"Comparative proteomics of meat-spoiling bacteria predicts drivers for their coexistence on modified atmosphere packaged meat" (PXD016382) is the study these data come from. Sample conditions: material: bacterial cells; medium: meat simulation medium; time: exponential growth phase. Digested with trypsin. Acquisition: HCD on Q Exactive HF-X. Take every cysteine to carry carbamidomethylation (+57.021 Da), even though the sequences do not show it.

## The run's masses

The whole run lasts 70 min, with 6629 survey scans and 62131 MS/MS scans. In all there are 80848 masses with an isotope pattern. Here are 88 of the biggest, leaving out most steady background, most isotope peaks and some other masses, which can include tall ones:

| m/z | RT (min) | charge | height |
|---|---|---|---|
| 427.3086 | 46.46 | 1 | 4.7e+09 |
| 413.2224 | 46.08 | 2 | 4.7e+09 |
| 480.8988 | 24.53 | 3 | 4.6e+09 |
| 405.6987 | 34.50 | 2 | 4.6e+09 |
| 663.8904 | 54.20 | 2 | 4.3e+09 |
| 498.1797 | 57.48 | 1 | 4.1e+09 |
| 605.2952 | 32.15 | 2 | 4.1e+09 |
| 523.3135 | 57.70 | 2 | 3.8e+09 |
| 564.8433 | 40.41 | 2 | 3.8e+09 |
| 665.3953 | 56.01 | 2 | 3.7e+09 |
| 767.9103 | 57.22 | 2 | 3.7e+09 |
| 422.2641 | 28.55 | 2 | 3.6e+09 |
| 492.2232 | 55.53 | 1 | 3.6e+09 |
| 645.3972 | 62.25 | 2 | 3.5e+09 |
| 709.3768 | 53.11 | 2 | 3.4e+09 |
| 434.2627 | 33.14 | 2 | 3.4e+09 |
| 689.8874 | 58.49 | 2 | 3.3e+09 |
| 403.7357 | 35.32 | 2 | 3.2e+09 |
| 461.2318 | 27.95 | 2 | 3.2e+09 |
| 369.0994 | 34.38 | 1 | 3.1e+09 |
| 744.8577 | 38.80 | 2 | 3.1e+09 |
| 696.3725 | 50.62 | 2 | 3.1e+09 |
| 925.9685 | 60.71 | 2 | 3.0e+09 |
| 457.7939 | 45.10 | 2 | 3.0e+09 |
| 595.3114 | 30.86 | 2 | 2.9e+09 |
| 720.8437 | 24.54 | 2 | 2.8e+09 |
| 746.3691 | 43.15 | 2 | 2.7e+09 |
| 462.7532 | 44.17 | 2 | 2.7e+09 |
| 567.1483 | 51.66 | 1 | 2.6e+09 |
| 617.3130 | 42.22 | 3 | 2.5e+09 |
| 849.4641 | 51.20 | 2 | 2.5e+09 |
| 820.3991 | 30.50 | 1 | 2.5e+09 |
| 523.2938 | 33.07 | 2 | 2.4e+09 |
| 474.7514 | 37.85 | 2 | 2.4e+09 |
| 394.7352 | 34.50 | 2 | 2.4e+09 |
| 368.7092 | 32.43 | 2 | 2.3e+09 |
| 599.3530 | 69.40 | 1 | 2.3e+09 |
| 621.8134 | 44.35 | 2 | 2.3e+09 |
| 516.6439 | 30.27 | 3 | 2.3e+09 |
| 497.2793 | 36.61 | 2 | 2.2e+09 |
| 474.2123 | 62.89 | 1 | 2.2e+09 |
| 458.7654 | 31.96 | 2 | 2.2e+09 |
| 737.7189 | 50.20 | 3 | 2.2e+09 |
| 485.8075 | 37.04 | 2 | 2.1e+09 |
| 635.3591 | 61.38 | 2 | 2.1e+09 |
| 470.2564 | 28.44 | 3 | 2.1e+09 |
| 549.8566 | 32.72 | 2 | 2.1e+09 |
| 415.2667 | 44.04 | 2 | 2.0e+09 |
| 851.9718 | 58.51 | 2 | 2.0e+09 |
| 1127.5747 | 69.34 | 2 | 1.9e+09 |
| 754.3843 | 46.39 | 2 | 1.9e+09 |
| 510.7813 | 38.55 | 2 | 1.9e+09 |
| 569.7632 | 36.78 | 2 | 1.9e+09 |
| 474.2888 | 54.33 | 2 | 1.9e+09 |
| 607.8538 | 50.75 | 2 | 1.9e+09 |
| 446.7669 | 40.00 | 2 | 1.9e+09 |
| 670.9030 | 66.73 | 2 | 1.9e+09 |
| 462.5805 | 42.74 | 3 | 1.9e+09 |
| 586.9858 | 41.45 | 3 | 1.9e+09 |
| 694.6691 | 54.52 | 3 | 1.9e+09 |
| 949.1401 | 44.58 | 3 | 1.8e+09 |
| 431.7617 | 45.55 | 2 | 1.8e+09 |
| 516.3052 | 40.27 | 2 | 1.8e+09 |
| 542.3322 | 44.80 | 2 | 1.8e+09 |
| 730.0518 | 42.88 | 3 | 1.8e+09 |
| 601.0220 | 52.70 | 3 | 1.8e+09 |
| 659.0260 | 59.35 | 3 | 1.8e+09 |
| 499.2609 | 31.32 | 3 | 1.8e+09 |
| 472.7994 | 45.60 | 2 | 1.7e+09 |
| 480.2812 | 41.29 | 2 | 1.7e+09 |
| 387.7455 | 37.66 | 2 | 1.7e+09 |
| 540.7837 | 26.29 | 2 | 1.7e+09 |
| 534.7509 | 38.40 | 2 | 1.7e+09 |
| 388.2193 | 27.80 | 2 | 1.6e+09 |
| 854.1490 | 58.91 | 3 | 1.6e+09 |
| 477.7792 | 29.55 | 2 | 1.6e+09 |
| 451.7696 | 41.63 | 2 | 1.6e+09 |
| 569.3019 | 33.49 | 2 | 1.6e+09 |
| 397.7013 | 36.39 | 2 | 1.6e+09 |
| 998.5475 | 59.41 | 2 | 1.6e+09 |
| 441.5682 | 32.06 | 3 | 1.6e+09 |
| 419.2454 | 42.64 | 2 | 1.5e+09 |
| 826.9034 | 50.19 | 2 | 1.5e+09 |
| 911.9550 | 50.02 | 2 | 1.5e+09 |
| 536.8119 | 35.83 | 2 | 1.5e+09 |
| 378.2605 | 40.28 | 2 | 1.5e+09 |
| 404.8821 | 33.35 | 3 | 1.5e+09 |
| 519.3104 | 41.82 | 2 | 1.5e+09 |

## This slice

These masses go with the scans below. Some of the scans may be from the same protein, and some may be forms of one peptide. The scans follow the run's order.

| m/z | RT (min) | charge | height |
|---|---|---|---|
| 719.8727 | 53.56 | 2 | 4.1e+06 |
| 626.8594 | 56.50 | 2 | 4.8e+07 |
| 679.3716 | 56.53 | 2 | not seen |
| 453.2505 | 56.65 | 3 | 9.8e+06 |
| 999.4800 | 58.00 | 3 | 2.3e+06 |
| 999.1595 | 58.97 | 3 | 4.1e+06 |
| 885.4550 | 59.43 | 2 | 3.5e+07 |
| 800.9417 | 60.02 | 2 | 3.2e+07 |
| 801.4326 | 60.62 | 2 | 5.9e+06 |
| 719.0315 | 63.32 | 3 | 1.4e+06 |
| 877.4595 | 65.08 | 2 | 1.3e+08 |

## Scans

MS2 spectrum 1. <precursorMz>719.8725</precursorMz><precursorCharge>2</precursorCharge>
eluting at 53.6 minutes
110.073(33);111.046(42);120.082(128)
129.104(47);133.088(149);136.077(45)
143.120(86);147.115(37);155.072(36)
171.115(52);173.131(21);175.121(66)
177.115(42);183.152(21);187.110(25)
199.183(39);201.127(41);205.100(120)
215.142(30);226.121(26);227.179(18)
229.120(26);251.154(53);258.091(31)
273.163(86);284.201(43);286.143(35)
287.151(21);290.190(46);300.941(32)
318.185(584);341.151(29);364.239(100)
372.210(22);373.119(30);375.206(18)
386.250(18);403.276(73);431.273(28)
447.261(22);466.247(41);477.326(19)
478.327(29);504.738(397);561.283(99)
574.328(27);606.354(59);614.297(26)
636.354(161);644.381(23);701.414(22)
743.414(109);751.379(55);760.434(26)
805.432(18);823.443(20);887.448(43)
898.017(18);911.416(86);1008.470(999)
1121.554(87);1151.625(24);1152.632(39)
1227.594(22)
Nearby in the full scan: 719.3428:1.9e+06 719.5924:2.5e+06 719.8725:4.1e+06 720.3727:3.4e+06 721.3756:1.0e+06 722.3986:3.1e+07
Ranking:
- FGILPCDGIYQR (confidence 99%)
Peak identities:
110.073(33) [?];111.046(42) [?];120.082(128) [F immonium]
129.104(47) [?];133.088(149) [?];136.077(45) [Y immonium]
143.120(86) [int GI-CO];147.115(37) [?];155.072(36) [?]
171.115(52) [int GI];173.131(21) [?];175.121(66) [y_1]
177.115(42) [?];183.152(21) [?];187.110(25) [?]
199.183(39) [int IL-CO];201.127(41) [?];205.100(120) [b_2]
215.142(30) [?];226.121(26) [?];227.179(18) [int IL]
229.120(26) [?];251.154(53) [?];258.091(31) [?]
273.163(86) [?];284.201(43) [int GIL];286.143(35) [int DGI]
287.151(21) [?];290.190(46) [a_3];300.941(32) [?]
318.185(584) [b_3];341.151(29) [?];364.239(100) [?]
372.210(22) [?];373.119(30) [?];375.206(18) [?]
386.250(18) [?];403.276(73) [a_4];431.273(28) [b_4]
447.261(22) [?];466.247(41) [y_3];477.326(19) [?]
478.327(29) [?];504.738(397) [y_8 2+];561.283(99) [y_9 2+]
574.328(27) [?];606.354(59) [?];614.297(26) [?]
636.354(161) [y_5];644.381(23) [?];701.414(22) [?]
743.414(109) [?];751.379(55) [y_6];760.434(26) [?]
805.432(18) [?];823.443(20) [?];887.448(43) [?]
898.017(18) [?];911.416(86) [y_7];1008.470(999) [y_8]
1121.554(87) [y_9];1151.625(24) [?];1152.632(39) [?]
1227.594(22) [?]

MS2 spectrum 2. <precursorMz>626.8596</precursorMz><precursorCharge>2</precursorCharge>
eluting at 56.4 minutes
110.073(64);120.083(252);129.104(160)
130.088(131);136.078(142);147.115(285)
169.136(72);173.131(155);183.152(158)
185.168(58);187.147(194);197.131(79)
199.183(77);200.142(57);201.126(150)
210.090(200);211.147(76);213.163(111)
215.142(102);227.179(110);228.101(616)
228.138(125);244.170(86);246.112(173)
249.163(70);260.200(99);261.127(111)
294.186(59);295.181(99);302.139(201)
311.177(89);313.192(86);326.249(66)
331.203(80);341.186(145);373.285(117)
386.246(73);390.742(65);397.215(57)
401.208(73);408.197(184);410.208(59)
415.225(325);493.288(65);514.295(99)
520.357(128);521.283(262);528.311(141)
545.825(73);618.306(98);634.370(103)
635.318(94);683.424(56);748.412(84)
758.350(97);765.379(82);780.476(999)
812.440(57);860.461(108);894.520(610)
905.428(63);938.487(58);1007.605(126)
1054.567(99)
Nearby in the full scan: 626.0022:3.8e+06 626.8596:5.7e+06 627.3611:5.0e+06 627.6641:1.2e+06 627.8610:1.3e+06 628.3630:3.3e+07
Ranking:
- GSTLNPYFLIK (confidence 99%)
Peak identities:
110.073(64) [?];120.083(252) [F immonium];129.104(160) [y_1-H2O]
130.088(131) [y_1-NH3];136.078(142) [Y immonium];147.115(285) [y_1]
169.136(72) [?];173.131(155) [?];183.152(158) [?]
185.168(58) [?];187.147(194) [int TL-CO];197.131(79) [int TL-H2O]
199.183(77) [int LI-CO];200.142(57) [int LN-CO];201.126(150) [?]
210.090(200) [?];211.147(76) [?];213.163(111) [?]
215.142(102) [int TL];227.179(110) [int LI];228.101(616) [b_3-H2O]
228.138(125) [int LN];244.170(86) [?];246.112(173) [b_3]
249.163(70) [?];260.200(99) [y_2];261.127(111) [int PY]
294.186(59) [?];295.181(99) [?];302.139(201) [?]
311.177(89) [?];313.192(86) [?];326.249(66) [?]
331.203(80) [?];341.186(145) [b_4-H2O];373.285(117) [y_3]
386.246(73) [?];390.742(65) [y_6 2+];397.215(57) [?]
401.208(73) [?];408.197(184) [int PYF];410.208(59) [?]
415.225(325) [?];493.288(65) [?];514.295(99) [?]
520.357(128) [y_4];521.283(262) [int PYFL];528.311(141) [?]
545.825(73) [y_9-H2O 2+];618.306(98) [?];634.370(103) [int PYFLI]
635.318(94) [?];683.424(56) [y_5];748.412(84) [?]
758.350(97) [?];765.379(82) [?];780.476(999) [y_6]
812.440(57) [?];860.461(108) [?];894.520(610) [y_7]
905.428(63) [?];938.487(58) [?];1007.605(126) [y_8]
1054.567(99) [?]

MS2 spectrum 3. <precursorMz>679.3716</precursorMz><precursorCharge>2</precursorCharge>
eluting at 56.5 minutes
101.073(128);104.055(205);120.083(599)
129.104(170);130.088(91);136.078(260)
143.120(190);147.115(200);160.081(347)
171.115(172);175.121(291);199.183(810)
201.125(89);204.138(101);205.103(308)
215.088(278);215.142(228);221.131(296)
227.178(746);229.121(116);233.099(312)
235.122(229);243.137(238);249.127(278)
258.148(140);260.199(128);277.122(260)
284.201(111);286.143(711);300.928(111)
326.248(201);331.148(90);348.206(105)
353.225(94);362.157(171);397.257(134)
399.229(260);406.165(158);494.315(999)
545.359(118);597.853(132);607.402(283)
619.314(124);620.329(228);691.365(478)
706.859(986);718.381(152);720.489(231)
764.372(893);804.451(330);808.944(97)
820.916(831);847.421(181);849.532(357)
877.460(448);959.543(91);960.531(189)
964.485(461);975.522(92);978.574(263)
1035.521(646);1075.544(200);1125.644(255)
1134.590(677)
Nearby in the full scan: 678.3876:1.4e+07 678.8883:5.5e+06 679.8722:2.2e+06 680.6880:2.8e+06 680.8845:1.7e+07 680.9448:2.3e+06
Ranking:
- MTFEEILPHLK (confidence 99%)
Peak identities:
101.073(128) [?];104.055(205) [M immonium];120.083(599) [F immonium]
129.104(170) [y_1-H2O];130.088(91) [y_1-NH3];136.078(260) [?]
143.120(190) [?];147.115(200) [y_1];160.081(347) [?]
171.115(172) [?];175.121(291) [?];199.183(810) [?]
201.125(89) [?];204.138(101) [?];205.103(308) [a_2]
215.088(278) [b_2-H2O];215.142(228) [?];221.131(296) [?]
227.178(746) [?];229.121(116) [?];233.099(312) [b_2]
235.122(229) [?];243.137(238) [?];249.127(278) [?]
258.148(140) [?];260.199(128) [y_2];277.122(260) [?]
284.201(111) [?];286.143(711) [?];300.928(111) [?]
326.248(201) [?];331.148(90) [?];348.206(105) [int LPH]
353.225(94) [?];362.157(171) [b_3-H2O];397.257(134) [y_3]
399.229(260) [?];406.165(158) [int FEE];494.315(999) [y_4]
545.359(118) [?];597.853(132) [?];607.402(283) [y_5]
619.314(124) [?];620.329(228) [?];691.365(478) [?]
706.859(986) [?];718.381(152) [?];720.489(231) [y_6]
764.372(893) [?];804.451(330) [?];808.944(97) [?]
820.916(831) [?];847.421(181) [?];849.532(357) [y_7]
877.460(448) [?];959.543(91) [?];960.531(189) [?]
964.485(461) [?];975.522(92) [?];978.574(263) [y_8]
1035.521(646) [?];1075.544(200) [?];1125.644(255) [y_9]
1134.590(677) [?]

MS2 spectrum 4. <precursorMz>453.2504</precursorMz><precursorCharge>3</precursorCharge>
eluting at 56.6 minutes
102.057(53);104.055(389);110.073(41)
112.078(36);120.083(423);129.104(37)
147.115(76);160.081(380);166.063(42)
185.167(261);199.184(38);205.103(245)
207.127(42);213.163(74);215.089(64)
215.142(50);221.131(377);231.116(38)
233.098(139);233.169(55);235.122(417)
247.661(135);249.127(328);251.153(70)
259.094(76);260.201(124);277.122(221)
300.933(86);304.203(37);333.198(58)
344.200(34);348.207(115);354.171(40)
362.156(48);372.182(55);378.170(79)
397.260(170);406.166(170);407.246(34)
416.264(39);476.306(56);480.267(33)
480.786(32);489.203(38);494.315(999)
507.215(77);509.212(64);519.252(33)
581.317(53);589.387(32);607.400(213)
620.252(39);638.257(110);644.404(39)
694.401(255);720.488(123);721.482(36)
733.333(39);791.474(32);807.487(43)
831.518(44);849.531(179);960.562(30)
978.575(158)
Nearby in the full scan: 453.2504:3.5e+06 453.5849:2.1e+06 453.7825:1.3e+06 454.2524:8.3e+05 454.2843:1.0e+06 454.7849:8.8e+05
The same neutral mass as scan 3, in a different charge state and at about the same time. The peaks in common include that scan's y_1, y_2, y_3, y_4, y_5, y_6, y_7 and y_8.
Ranking:
- MTFEEILPHLK (confidence 99%)
Peak identities:
102.057(53) [E immonium];104.055(389) [M immonium];110.073(41) [H immonium]
112.078(36) [?];120.083(423) [F immonium];129.104(37) [y_1-H2O]
147.115(76) [y_1];160.081(380) [?];166.063(42) [?]
185.167(261) [?];199.184(38) [?];205.103(245) [a_2]
207.127(42) [int PH-CO];213.163(74) [?];215.089(64) [b_2-H2O]
215.142(50) [?];221.131(377) [int TF-CO];231.116(38) [int TF-H2O]
233.098(139) [b_2];233.169(55) [?];235.122(417) [int PH]
247.661(135) [y_4 2+];249.127(328) [int TF];251.153(70) [int HL]
259.094(76) [int EE];260.201(124) [y_2];277.122(221) [int FE]
300.933(86) [?];304.203(37) [y_5 2+];333.198(58) [?]
344.200(34) [?];348.207(115) [int LPH];354.171(40) [int EEI-H2O]
362.156(48) [b_3-H2O];372.182(55) [int EEI];378.170(79) [int TFE]
397.260(170) [y_3];406.166(170) [int FEE];407.246(34) [?]
416.264(39) [y_7-H2O 2+];476.306(56) [y_4-H2O];480.267(33) [?]
480.786(32) [y_8-H2O 2+];489.203(38) [?];494.315(999) [y_4]
507.215(77) [int TFEE];509.212(64) [b_4];519.252(33) [int FEEI]
581.317(53) [?];589.387(32) [?];607.400(213) [y_5]
620.252(39) [b_5-H2O];638.257(110) [b_5];644.404(39) [?]
694.401(255) [?];720.488(123) [y_6];721.482(36) [?]
733.333(39) [b_6-H2O];791.474(32) [?];807.487(43) [?]
831.518(44) [y_7-H2O];849.531(179) [y_7];960.562(30) [y_8-H2O]
978.575(158) [y_8]

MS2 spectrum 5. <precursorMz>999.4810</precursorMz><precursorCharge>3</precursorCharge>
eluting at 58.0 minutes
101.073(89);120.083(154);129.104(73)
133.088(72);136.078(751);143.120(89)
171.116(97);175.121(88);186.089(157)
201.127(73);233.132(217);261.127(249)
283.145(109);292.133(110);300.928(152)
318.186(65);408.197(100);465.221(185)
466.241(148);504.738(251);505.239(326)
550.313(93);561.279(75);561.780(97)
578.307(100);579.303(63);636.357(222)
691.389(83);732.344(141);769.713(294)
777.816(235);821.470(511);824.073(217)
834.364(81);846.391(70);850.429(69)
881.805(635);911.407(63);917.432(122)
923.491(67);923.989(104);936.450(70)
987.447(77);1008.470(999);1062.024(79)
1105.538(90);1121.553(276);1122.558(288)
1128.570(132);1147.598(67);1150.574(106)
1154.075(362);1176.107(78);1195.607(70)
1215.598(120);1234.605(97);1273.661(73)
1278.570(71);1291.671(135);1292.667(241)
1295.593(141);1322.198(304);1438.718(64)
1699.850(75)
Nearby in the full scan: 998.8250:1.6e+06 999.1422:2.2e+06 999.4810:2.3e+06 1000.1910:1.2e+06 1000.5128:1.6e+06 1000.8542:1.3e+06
Ranking:
- TM[+15.9949]QQNLNASYQPYFGILPCDGIYQR with an M+3 precursor (confidence 80%)
- TM[+15.9949]QQNLNASYQ[+0.9840]PYFGILPCDGIYQR with an M+2 precursor (confidence 15%)
Peak identities, taking the likeliest candidate:
101.073(89) [Q immonium];120.083(154) [F immonium];129.104(73) [?]
133.088(72) [?];136.078(751) [Y immonium];143.120(89) [?]
171.116(97) [?];175.121(88) [y_1];186.089(157) [?]
201.127(73) [?];233.132(217) [?];261.127(249) [?]
283.145(109) [?];292.133(110) [?];300.928(152) [?]
318.186(65) [int FGI];408.197(100) [int PYF];465.221(185) [int PYFG]
466.241(148) [y_3];504.738(251) [y_8 2+];505.239(326) [y_8 2+ M+1]
550.313(93) [?];561.279(75) [y_9 2+];561.780(97) [y_9 2+ M+1]
578.307(100) [int PYFGI];579.303(63) [?];636.357(222) [y_5]
691.389(83) [int PYFGIL];732.344(141) [b_6];769.713(294) [?]
777.816(235) [?];821.470(511) [?];824.073(217) [?]
834.364(81) [?];846.391(70) [b_7];850.429(69) [?]
881.805(635) [?];911.407(63) [y_7];917.432(122) [b_8]
923.491(67) [?];923.989(104) [?];936.450(70) [?]
987.447(77) [b_9-NH3];1008.470(999) [y_8];1062.024(79) [?]
1105.538(90) [?];1121.553(276) [y_9];1122.558(288) [y_19-H2O 2+]
1128.570(132) [?];1147.598(67) [?];1150.574(106) [?]
1154.075(362) [?];1176.107(78) [?];1195.607(70) [?]
1215.598(120) [?];1234.605(97) [?];1273.661(73) [y_11-H2O]
1278.570(71) [b_11-NH3];1291.671(135) [y_11];1292.667(241) [y_11 M+1]
1295.593(141) [b_11];1322.198(304) [?];1438.718(64) [y_12]
1699.850(75) [?]

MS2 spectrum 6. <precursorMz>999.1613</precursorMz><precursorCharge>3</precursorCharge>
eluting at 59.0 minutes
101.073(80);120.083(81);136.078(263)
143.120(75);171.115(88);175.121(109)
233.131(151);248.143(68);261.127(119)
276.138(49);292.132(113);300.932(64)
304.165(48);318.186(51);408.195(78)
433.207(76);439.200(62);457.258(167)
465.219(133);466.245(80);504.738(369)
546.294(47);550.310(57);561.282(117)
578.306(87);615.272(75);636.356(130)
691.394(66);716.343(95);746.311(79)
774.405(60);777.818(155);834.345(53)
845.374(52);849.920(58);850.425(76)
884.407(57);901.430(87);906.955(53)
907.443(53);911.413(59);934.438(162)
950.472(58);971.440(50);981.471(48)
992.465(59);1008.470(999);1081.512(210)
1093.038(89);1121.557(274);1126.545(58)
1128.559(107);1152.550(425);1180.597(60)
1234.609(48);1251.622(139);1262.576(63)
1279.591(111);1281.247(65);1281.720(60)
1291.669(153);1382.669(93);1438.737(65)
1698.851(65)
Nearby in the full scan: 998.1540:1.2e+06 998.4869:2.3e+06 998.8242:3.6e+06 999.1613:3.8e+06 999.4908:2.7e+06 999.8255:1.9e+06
Ranking:
- TMQQNLNASYQP[+15.9949]YFGILPCDGIYQR with an M+2 precursor (confidence 75%)
- TM[+15.9949]QQNLNASYQPYFGILPCDGIYQR with an M+2 precursor (confidence 10%)
- something unlisted (confidence 15%)
Peak identities, taking the likeliest candidate:
101.073(80) [Q immonium];120.083(81) [F immonium];136.078(263) [Y immonium]
143.120(75) [int GI-CO];171.115(88) [int GI];175.121(109) [y_1]
233.131(151) [?];248.143(68) [?];261.127(119) [?]
276.138(49) [?];292.132(113) [int YQ];300.932(64) [?]
304.165(48) [?];318.186(51) [int FGI];408.195(78) [?]
433.207(76) [?];439.200(62) [?];457.258(167) [?]
465.219(133) [?];466.245(80) [y_3];504.738(369) [y_8 2+]
546.294(47) [?];550.310(57) [?];561.282(117) [y_9 2+]
578.306(87) [?];615.272(75) [?];636.356(130) [y_5]
691.394(66) [?];716.343(95) [b_6];746.311(79) [?]
774.405(60) [?];777.818(155) [?];834.345(53) [?]
845.374(52) [?];849.920(58) [?];850.425(76) [?]
884.407(57) [b_8-NH3];901.430(87) [b_8];906.955(53) [?]
907.443(53) [?];911.413(59) [y_7];934.438(162) [?]
950.472(58) [?];971.440(50) [b_9-NH3];981.471(48) [?]
992.465(59) [precursor-H2O 3+];1008.470(999) [y_8];1081.512(210) [?]
1093.038(89) [?];1121.557(274) [y_9];1126.545(58) [?]
1128.559(107) [?];1152.550(425) [?];1180.597(60) [?]
1234.609(48) [?];1251.622(139) [?];1262.576(63) [b_11-NH3]
1279.591(111) [b_11];1281.247(65) [?];1281.720(60) [?]
1291.669(153) [y_11];1382.669(93) [?];1438.737(65) [y_12]
1698.851(65) [?]

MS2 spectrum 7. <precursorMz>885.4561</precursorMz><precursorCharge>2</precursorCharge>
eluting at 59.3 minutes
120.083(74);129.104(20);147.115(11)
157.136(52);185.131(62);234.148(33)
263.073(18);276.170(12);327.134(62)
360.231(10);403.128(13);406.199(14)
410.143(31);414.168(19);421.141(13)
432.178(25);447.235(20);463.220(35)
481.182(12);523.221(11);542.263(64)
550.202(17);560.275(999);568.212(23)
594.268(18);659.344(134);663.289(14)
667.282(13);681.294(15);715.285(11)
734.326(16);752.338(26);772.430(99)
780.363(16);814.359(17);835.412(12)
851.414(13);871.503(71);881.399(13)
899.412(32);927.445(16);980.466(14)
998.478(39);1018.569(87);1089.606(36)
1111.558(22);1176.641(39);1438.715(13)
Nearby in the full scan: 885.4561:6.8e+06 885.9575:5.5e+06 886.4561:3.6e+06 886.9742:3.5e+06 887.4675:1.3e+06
Ranking:
- ALFDM[+15.9949]SAFVLVPGGDSK (confidence 99%)
Peak identities:
120.083(74) [F immonium];129.104(20) [y_1-H2O];147.115(11) [y_1]
157.136(52) [a_2];185.131(62) [b_2];234.148(33) [y_2]
263.073(18) [int DM[+15.9949]];276.170(12) [?];327.134(62) [int PGGD]
360.231(10) [int FVL];403.128(13) [?];406.199(14) [y_4]
410.143(31) [int FDM[+15.9949]];414.168(19) [int PGGDS];421.141(13) [?]
432.178(25) [?];447.235(20) [?];463.220(35) [y_5]
481.182(12) [?];523.221(11) [?];542.263(64) [y_6-H2O]
550.202(17) [?];560.275(999) [y_6];568.212(23) [?]
594.268(18) [b_5];659.344(134) [y_7];663.289(14) [b_6-H2O]
667.282(13) [?];681.294(15) [b_6];715.285(11) [?]
734.326(16) [b_7-H2O];752.338(26) [b_7];772.430(99) [y_8]
780.363(16) [?];814.359(17) [?];835.412(12) [b_8-CH4SO]
851.414(13) [?];871.503(71) [y_9];881.399(13) [b_8-H2O]
899.412(32) [b_8];927.445(16) [?];980.466(14) [b_9-H2O]
998.478(39) [b_9];1018.569(87) [y_10];1089.606(36) [y_11]
1111.558(22) [b_10];1176.641(39) [y_12];1438.715(13) [y_14]

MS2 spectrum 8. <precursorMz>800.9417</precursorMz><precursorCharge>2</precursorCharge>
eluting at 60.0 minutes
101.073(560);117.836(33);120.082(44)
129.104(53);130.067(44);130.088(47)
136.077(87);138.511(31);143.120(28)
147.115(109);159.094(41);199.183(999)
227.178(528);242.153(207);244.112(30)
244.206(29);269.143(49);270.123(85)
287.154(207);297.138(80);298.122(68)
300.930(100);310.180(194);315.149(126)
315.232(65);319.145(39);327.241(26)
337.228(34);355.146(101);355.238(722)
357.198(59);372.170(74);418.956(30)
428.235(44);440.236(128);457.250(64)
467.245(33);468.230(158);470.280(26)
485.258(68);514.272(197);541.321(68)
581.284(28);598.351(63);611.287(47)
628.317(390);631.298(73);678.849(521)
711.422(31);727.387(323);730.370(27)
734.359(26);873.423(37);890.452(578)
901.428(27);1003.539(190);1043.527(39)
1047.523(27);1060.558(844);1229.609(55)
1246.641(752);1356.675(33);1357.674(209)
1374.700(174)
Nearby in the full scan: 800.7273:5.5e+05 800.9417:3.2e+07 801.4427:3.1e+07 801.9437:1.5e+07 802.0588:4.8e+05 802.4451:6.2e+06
Ranking:
- IIQWGLYVNGFYK (confidence 99%)
Peak identities:
101.073(560) [Q immonium];117.836(33) [?];120.082(44) [F immonium]
129.104(53) [y_1-H2O];130.067(44) [?];130.088(47) [y_1-NH3]
136.077(87) [Y immonium];138.511(31) [?];143.120(28) [?]
147.115(109) [y_1];159.094(41) [W immonium];199.183(999) [a_2]
227.178(528) [b_2];242.153(207) [int IQ];244.112(30) [int WG]
244.206(29) [?];269.143(49) [?];270.123(85) [?]
287.154(207) [int QW-CO];297.138(80) [?];298.122(68) [?]
300.930(100) [?];310.180(194) [y_2];315.149(126) [int QW]
315.232(65) [?];319.145(39) [int NGF];327.241(26) [a_3]
337.228(34) [b_3-H2O];355.146(101) [?];355.238(722) [b_3]
357.198(59) [int WGL];372.170(74) [int QWG];418.956(30) [?]
428.235(44) [int IQW];440.236(128) [?];457.250(64) [y_3]
467.245(33) [?];468.230(158) [?];470.280(26) [?]
485.258(68) [int IQWG];514.272(197) [y_4];541.321(68) [b_4]
581.284(28) [?];598.351(63) [?];611.287(47) [y_5-NH3]
628.317(390) [y_5];631.298(73) [?];678.849(521) [?]
711.422(31) [b_6];727.387(323) [y_6];730.370(27) [?]
734.359(26) [?];873.423(37) [y_7-NH3];890.452(578) [y_7]
901.428(27) [?];1003.539(190) [y_8];1043.527(39) [y_9-NH3]
1047.523(27) [?];1060.558(844) [y_9];1229.609(55) [y_10-NH3]
1246.641(752) [y_10];1356.675(33) [?];1357.674(209) [y_11-NH3]
1374.700(174) [y_11]

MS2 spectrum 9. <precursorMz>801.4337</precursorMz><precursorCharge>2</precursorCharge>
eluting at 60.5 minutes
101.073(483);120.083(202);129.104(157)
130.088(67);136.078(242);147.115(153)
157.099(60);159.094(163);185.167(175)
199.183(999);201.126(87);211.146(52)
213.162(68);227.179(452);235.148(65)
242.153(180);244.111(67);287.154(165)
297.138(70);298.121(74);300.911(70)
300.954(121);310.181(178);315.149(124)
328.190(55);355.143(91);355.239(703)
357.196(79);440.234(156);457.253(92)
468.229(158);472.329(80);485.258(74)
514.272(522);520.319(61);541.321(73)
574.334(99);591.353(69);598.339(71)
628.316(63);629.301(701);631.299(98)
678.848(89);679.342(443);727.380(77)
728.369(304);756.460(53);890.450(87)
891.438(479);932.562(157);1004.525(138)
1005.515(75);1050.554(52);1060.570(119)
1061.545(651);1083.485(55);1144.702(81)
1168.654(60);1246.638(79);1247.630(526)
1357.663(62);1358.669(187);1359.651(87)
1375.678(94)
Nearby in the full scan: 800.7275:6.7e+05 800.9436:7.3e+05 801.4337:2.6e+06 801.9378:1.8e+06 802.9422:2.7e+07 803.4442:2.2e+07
Against scan 8, this peptide measures about 0.98 Da heavier. The peaks in common include scan 8's b_2, b_3, b_4, y_1, y_2, y_3 and y_4. Moved by the same mass: scan 8's y_5 to 629.30, y_6 to 728.37, y_7 to 891.44, y_8 to 1004.53, y_9 to 1061.55.
Ranking:
- IIQWGLYVN[+0.9840]GFYK (confidence 99%)
Peak identities:
101.073(483) [Q immonium];120.083(202) [F immonium];129.104(157) [y_1-H2O]
130.088(67) [y_1-NH3];136.078(242) [Y immonium];147.115(153) [y_1]
157.099(60) [?];159.094(163) [W immonium];185.167(175) [?]
199.183(999) [a_2];201.126(87) [?];211.146(52) [?]
213.162(68) [?];227.179(452) [b_2];235.148(65) [?]
242.153(180) [int IQ];244.111(67) [int WG];287.154(165) [int QW-CO]
297.138(70) [?];298.121(74) [?];300.911(70) [?]
300.954(121) [?];310.181(178) [y_2];315.149(124) [int QW]
328.190(55) [?];355.143(91) [?];355.239(703) [b_3]
357.196(79) [int WGL];440.234(156) [?];457.253(92) [y_3]
468.229(158) [?];472.329(80) [?];485.258(74) [int IQWG]
514.272(522) [y_4];520.319(61) [?];541.321(73) [b_4]
574.334(99) [?];591.353(69) [?];598.339(71) [b_5]
628.316(63) [?];629.301(701) [y_5];631.299(98) [?]
678.848(89) [?];679.342(443) [?];727.380(77) [?]
728.369(304) [y_6];756.460(53) [?];890.450(87) [?]
891.438(479) [y_7];932.562(157) [?];1004.525(138) [y_8]
1005.515(75) [?];1050.554(52) [?];1060.570(119) [?]
1061.545(651) [y_9];1083.485(55) [?];1144.702(81) [?]
1168.654(60) [?];1246.638(79) [?];1247.630(526) [y_10]
1357.663(62) [?];1358.669(187) [y_11-NH3];1359.651(87) [?]
1375.678(94) [y_11]

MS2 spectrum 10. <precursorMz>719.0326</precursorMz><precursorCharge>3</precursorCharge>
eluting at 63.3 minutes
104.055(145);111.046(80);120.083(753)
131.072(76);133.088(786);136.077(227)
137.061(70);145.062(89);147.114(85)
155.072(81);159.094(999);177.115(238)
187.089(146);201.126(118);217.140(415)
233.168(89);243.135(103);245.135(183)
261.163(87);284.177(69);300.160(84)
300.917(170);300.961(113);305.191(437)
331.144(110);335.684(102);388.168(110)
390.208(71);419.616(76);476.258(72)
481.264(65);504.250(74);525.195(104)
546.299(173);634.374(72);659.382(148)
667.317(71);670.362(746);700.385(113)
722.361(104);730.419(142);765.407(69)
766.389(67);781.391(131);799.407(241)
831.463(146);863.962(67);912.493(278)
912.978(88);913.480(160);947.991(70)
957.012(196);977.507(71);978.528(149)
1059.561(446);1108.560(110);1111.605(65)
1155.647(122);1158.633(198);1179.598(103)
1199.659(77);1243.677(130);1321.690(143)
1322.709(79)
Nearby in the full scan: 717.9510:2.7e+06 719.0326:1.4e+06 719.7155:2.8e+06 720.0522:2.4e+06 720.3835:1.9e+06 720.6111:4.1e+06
Ranking:
- SGWGGFELYVFLEPTSTHK (confidence 99%)
Peak identities:
104.055(145) [?];111.046(80) [?];120.083(753) [F immonium]
131.072(76) [?];133.088(786) [?];136.077(227) [Y immonium]
137.061(70) [?];145.062(89) [b_2];147.114(85) [y_1]
155.072(81) [?];159.094(999) [W immonium];177.115(238) [?]
187.089(146) [?];201.126(118) [?];217.140(415) [?]
233.168(89) [int FL-CO];243.135(103) [int EL];245.135(183) [?]
261.163(87) [int FL];284.177(69) [y_2];300.160(84) [?]
300.917(170) [?];300.961(113) [?];305.191(437) [?]
331.144(110) [b_3];335.684(102) [y_6 2+];388.168(110) [b_4]
390.208(71) [int FEL];419.616(76) [?];476.258(72) [?]
481.264(65) [?];504.250(74) [?];525.195(104) [?]
546.299(173) [?];634.374(72) [?];659.382(148) [?]
667.317(71) [?];670.362(746) [y_6];700.385(113) [?]
722.361(104) [?];730.419(142) [?];765.407(69) [?]
766.389(67) [?];781.391(131) [y_7-H2O];799.407(241) [y_7]
831.463(146) [?];863.962(67) [?];912.493(278) [y_8]
912.978(88) [y_16 2+];913.480(160) [y_16 2+ M+1];947.991(70) [?]
957.012(196) [?];977.507(71) [?];978.528(149) [?]
1059.561(446) [y_9];1108.560(110) [?];1111.605(65) [?]
1155.647(122) [?];1158.633(198) [y_10];1179.598(103) [?]
1199.659(77) [?];1243.677(130) [?];1321.690(143) [y_11]
1322.709(79) [?]
Looks chimeric with: MLADIAVHDAAAFTALAEQAK (3+), giving 245.14: b_2, 546.30: y_5, 659.38: y_6, 730.42: y_7, 1108.56: b_11, 1179.60: b_12

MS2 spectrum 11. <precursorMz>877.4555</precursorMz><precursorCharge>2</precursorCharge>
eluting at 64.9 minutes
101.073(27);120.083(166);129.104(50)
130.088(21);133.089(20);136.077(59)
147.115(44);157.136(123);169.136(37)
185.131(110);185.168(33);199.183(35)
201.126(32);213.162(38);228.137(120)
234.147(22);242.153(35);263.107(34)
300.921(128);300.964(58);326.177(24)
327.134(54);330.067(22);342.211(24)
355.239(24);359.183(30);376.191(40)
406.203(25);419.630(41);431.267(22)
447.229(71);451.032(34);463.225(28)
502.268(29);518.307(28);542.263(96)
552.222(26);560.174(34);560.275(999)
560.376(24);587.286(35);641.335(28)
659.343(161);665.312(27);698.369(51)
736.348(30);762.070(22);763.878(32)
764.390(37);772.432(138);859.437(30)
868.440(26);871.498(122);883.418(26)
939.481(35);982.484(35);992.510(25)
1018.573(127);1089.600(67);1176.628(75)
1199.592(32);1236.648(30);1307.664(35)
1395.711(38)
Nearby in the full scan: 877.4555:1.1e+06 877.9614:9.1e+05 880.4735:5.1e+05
Against scan 7, the neutral mass is about 16.00 Da lighter. The peaks in common include scan 7's y_5, y_6, y_7, y_8, y_9, y_10, y_11 and y_12. Shifted by that mass: that scan's b_7 to 736.35, b_8 to 883.42, b_9 to 982.48.
Ranking:
- ALFDMSAFVLVPGGDSK (confidence 99%)
Peak identities:
101.073(27) [?];120.083(166) [F immonium];129.104(50) [y_1-H2O]
130.088(21) [y_1-NH3];133.089(20) [?];136.077(59) [?]
147.115(44) [y_1];157.136(123) [a_2];169.136(37) [?]
185.131(110) [b_2];185.168(33) [int VL-CO];199.183(35) [?]
201.126(32) [?];213.162(38) [int VL];228.137(120) [?]
234.147(22) [y_2];242.153(35) [?];263.107(34) [int FD]
300.921(128) [?];300.964(58) [?];326.177(24) [?]
327.134(54) [int PGGD];330.067(22) [?];342.211(24) [?]
355.239(24) [?];359.183(30) [?];376.191(40) [int LFD]
406.203(25) [y_4];419.630(41) [?];431.267(22) [int AFVL]
447.229(71) [b_4];451.032(34) [?];463.225(28) [y_5]
502.268(29) [?];518.307(28) [?];542.263(96) [y_6-H2O]
552.222(26) [?];560.174(34) [?];560.275(999) [y_6]
560.376(24) [?];587.286(35) [?];641.335(28) [y_7-H2O]
659.343(161) [y_7];665.312(27) [b_6];698.369(51) [?]
736.348(30) [b_7];762.070(22) [?];763.878(32) [?]
764.390(37) [?];772.432(138) [y_8];859.437(30) [?]
868.440(26) [?];871.498(122) [y_9];883.418(26) [b_8]
939.481(35) [?];982.484(35) [b_9];992.510(25) [?]
1018.573(127) [y_10];1089.600(67) [y_11];1176.628(75) [y_12]
1199.592(32) [?];1236.648(30) [?];1307.664(35) [?]
1395.711(38) [?]

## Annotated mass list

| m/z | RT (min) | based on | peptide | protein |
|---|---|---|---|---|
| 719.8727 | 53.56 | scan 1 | FGILPCDGIYQR | Peptidoglycan binding-like domain-containing protein (A0A1Z5AWZ8) |
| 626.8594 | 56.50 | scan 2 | GSTLNPYFLIK | DUF2829 domain-containing protein (A0AAW9JTU2) |
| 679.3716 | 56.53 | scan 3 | MTFEEILPHLK | DUF2829 domain-containing protein (A0AAW9JTU2) |
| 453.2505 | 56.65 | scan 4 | MTFEEILPHLK | DUF2829 domain-containing protein (A0AAW9JTU2) |
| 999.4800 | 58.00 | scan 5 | TM[+15.9949]QQNLNASYQPYFGILPCDGIYQR with an M+3 precursor (uncertain) | Peptidoglycan binding-like domain-containing protein (A0A1Z5AWZ8) |
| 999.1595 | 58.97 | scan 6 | TMQQNLNASYQP[+15.9949]YFGILPCDGIYQR with an M+2 precursor (site uncertain) | Peptidoglycan binding-like domain-containing protein (A0A1Z5AWZ8) |
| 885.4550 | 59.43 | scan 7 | ALFDM[+15.9949]SAFVLVPGGDSK | Peptidoglycan binding-like domain-containing protein (A0A1Z5AWZ8) |
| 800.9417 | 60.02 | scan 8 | IIQWGLYVNGFYK | Peptidoglycan binding-like domain-containing protein (A0A1Z5AWZ8) |
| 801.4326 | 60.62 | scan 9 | IIQWGLYVN[+0.9840]GFYK | Peptidoglycan binding-like domain-containing protein (A0A1Z5AWZ8) |
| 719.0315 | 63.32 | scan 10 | SGWGGFELYVFLEPTSTHK | DUF2829 domain-containing protein (A0AAW9JTU2) |
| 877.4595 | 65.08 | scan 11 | ALFDMSAFVLVPGGDSK | Peptidoglycan binding-like domain-containing protein (A0A1Z5AWZ8) |

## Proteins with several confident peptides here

- Scans 1, 5, 6, 7, 8, 9 and 11: 4 peptides of Peptidoglycan binding-like domain-containing protein (BN424_mp0034, A0A1Z5AWZ8). These scans cover residues 64-80, 83-107 and 154-166 of its 177 residues.
- Scans 2, 3, 4 and 10: 3 peptides of DUF2829 domain-containing protein (RAK27_14915, A0AAW9JTU2). These scans cover residues 1-11 and 19-48 of its 73 residues.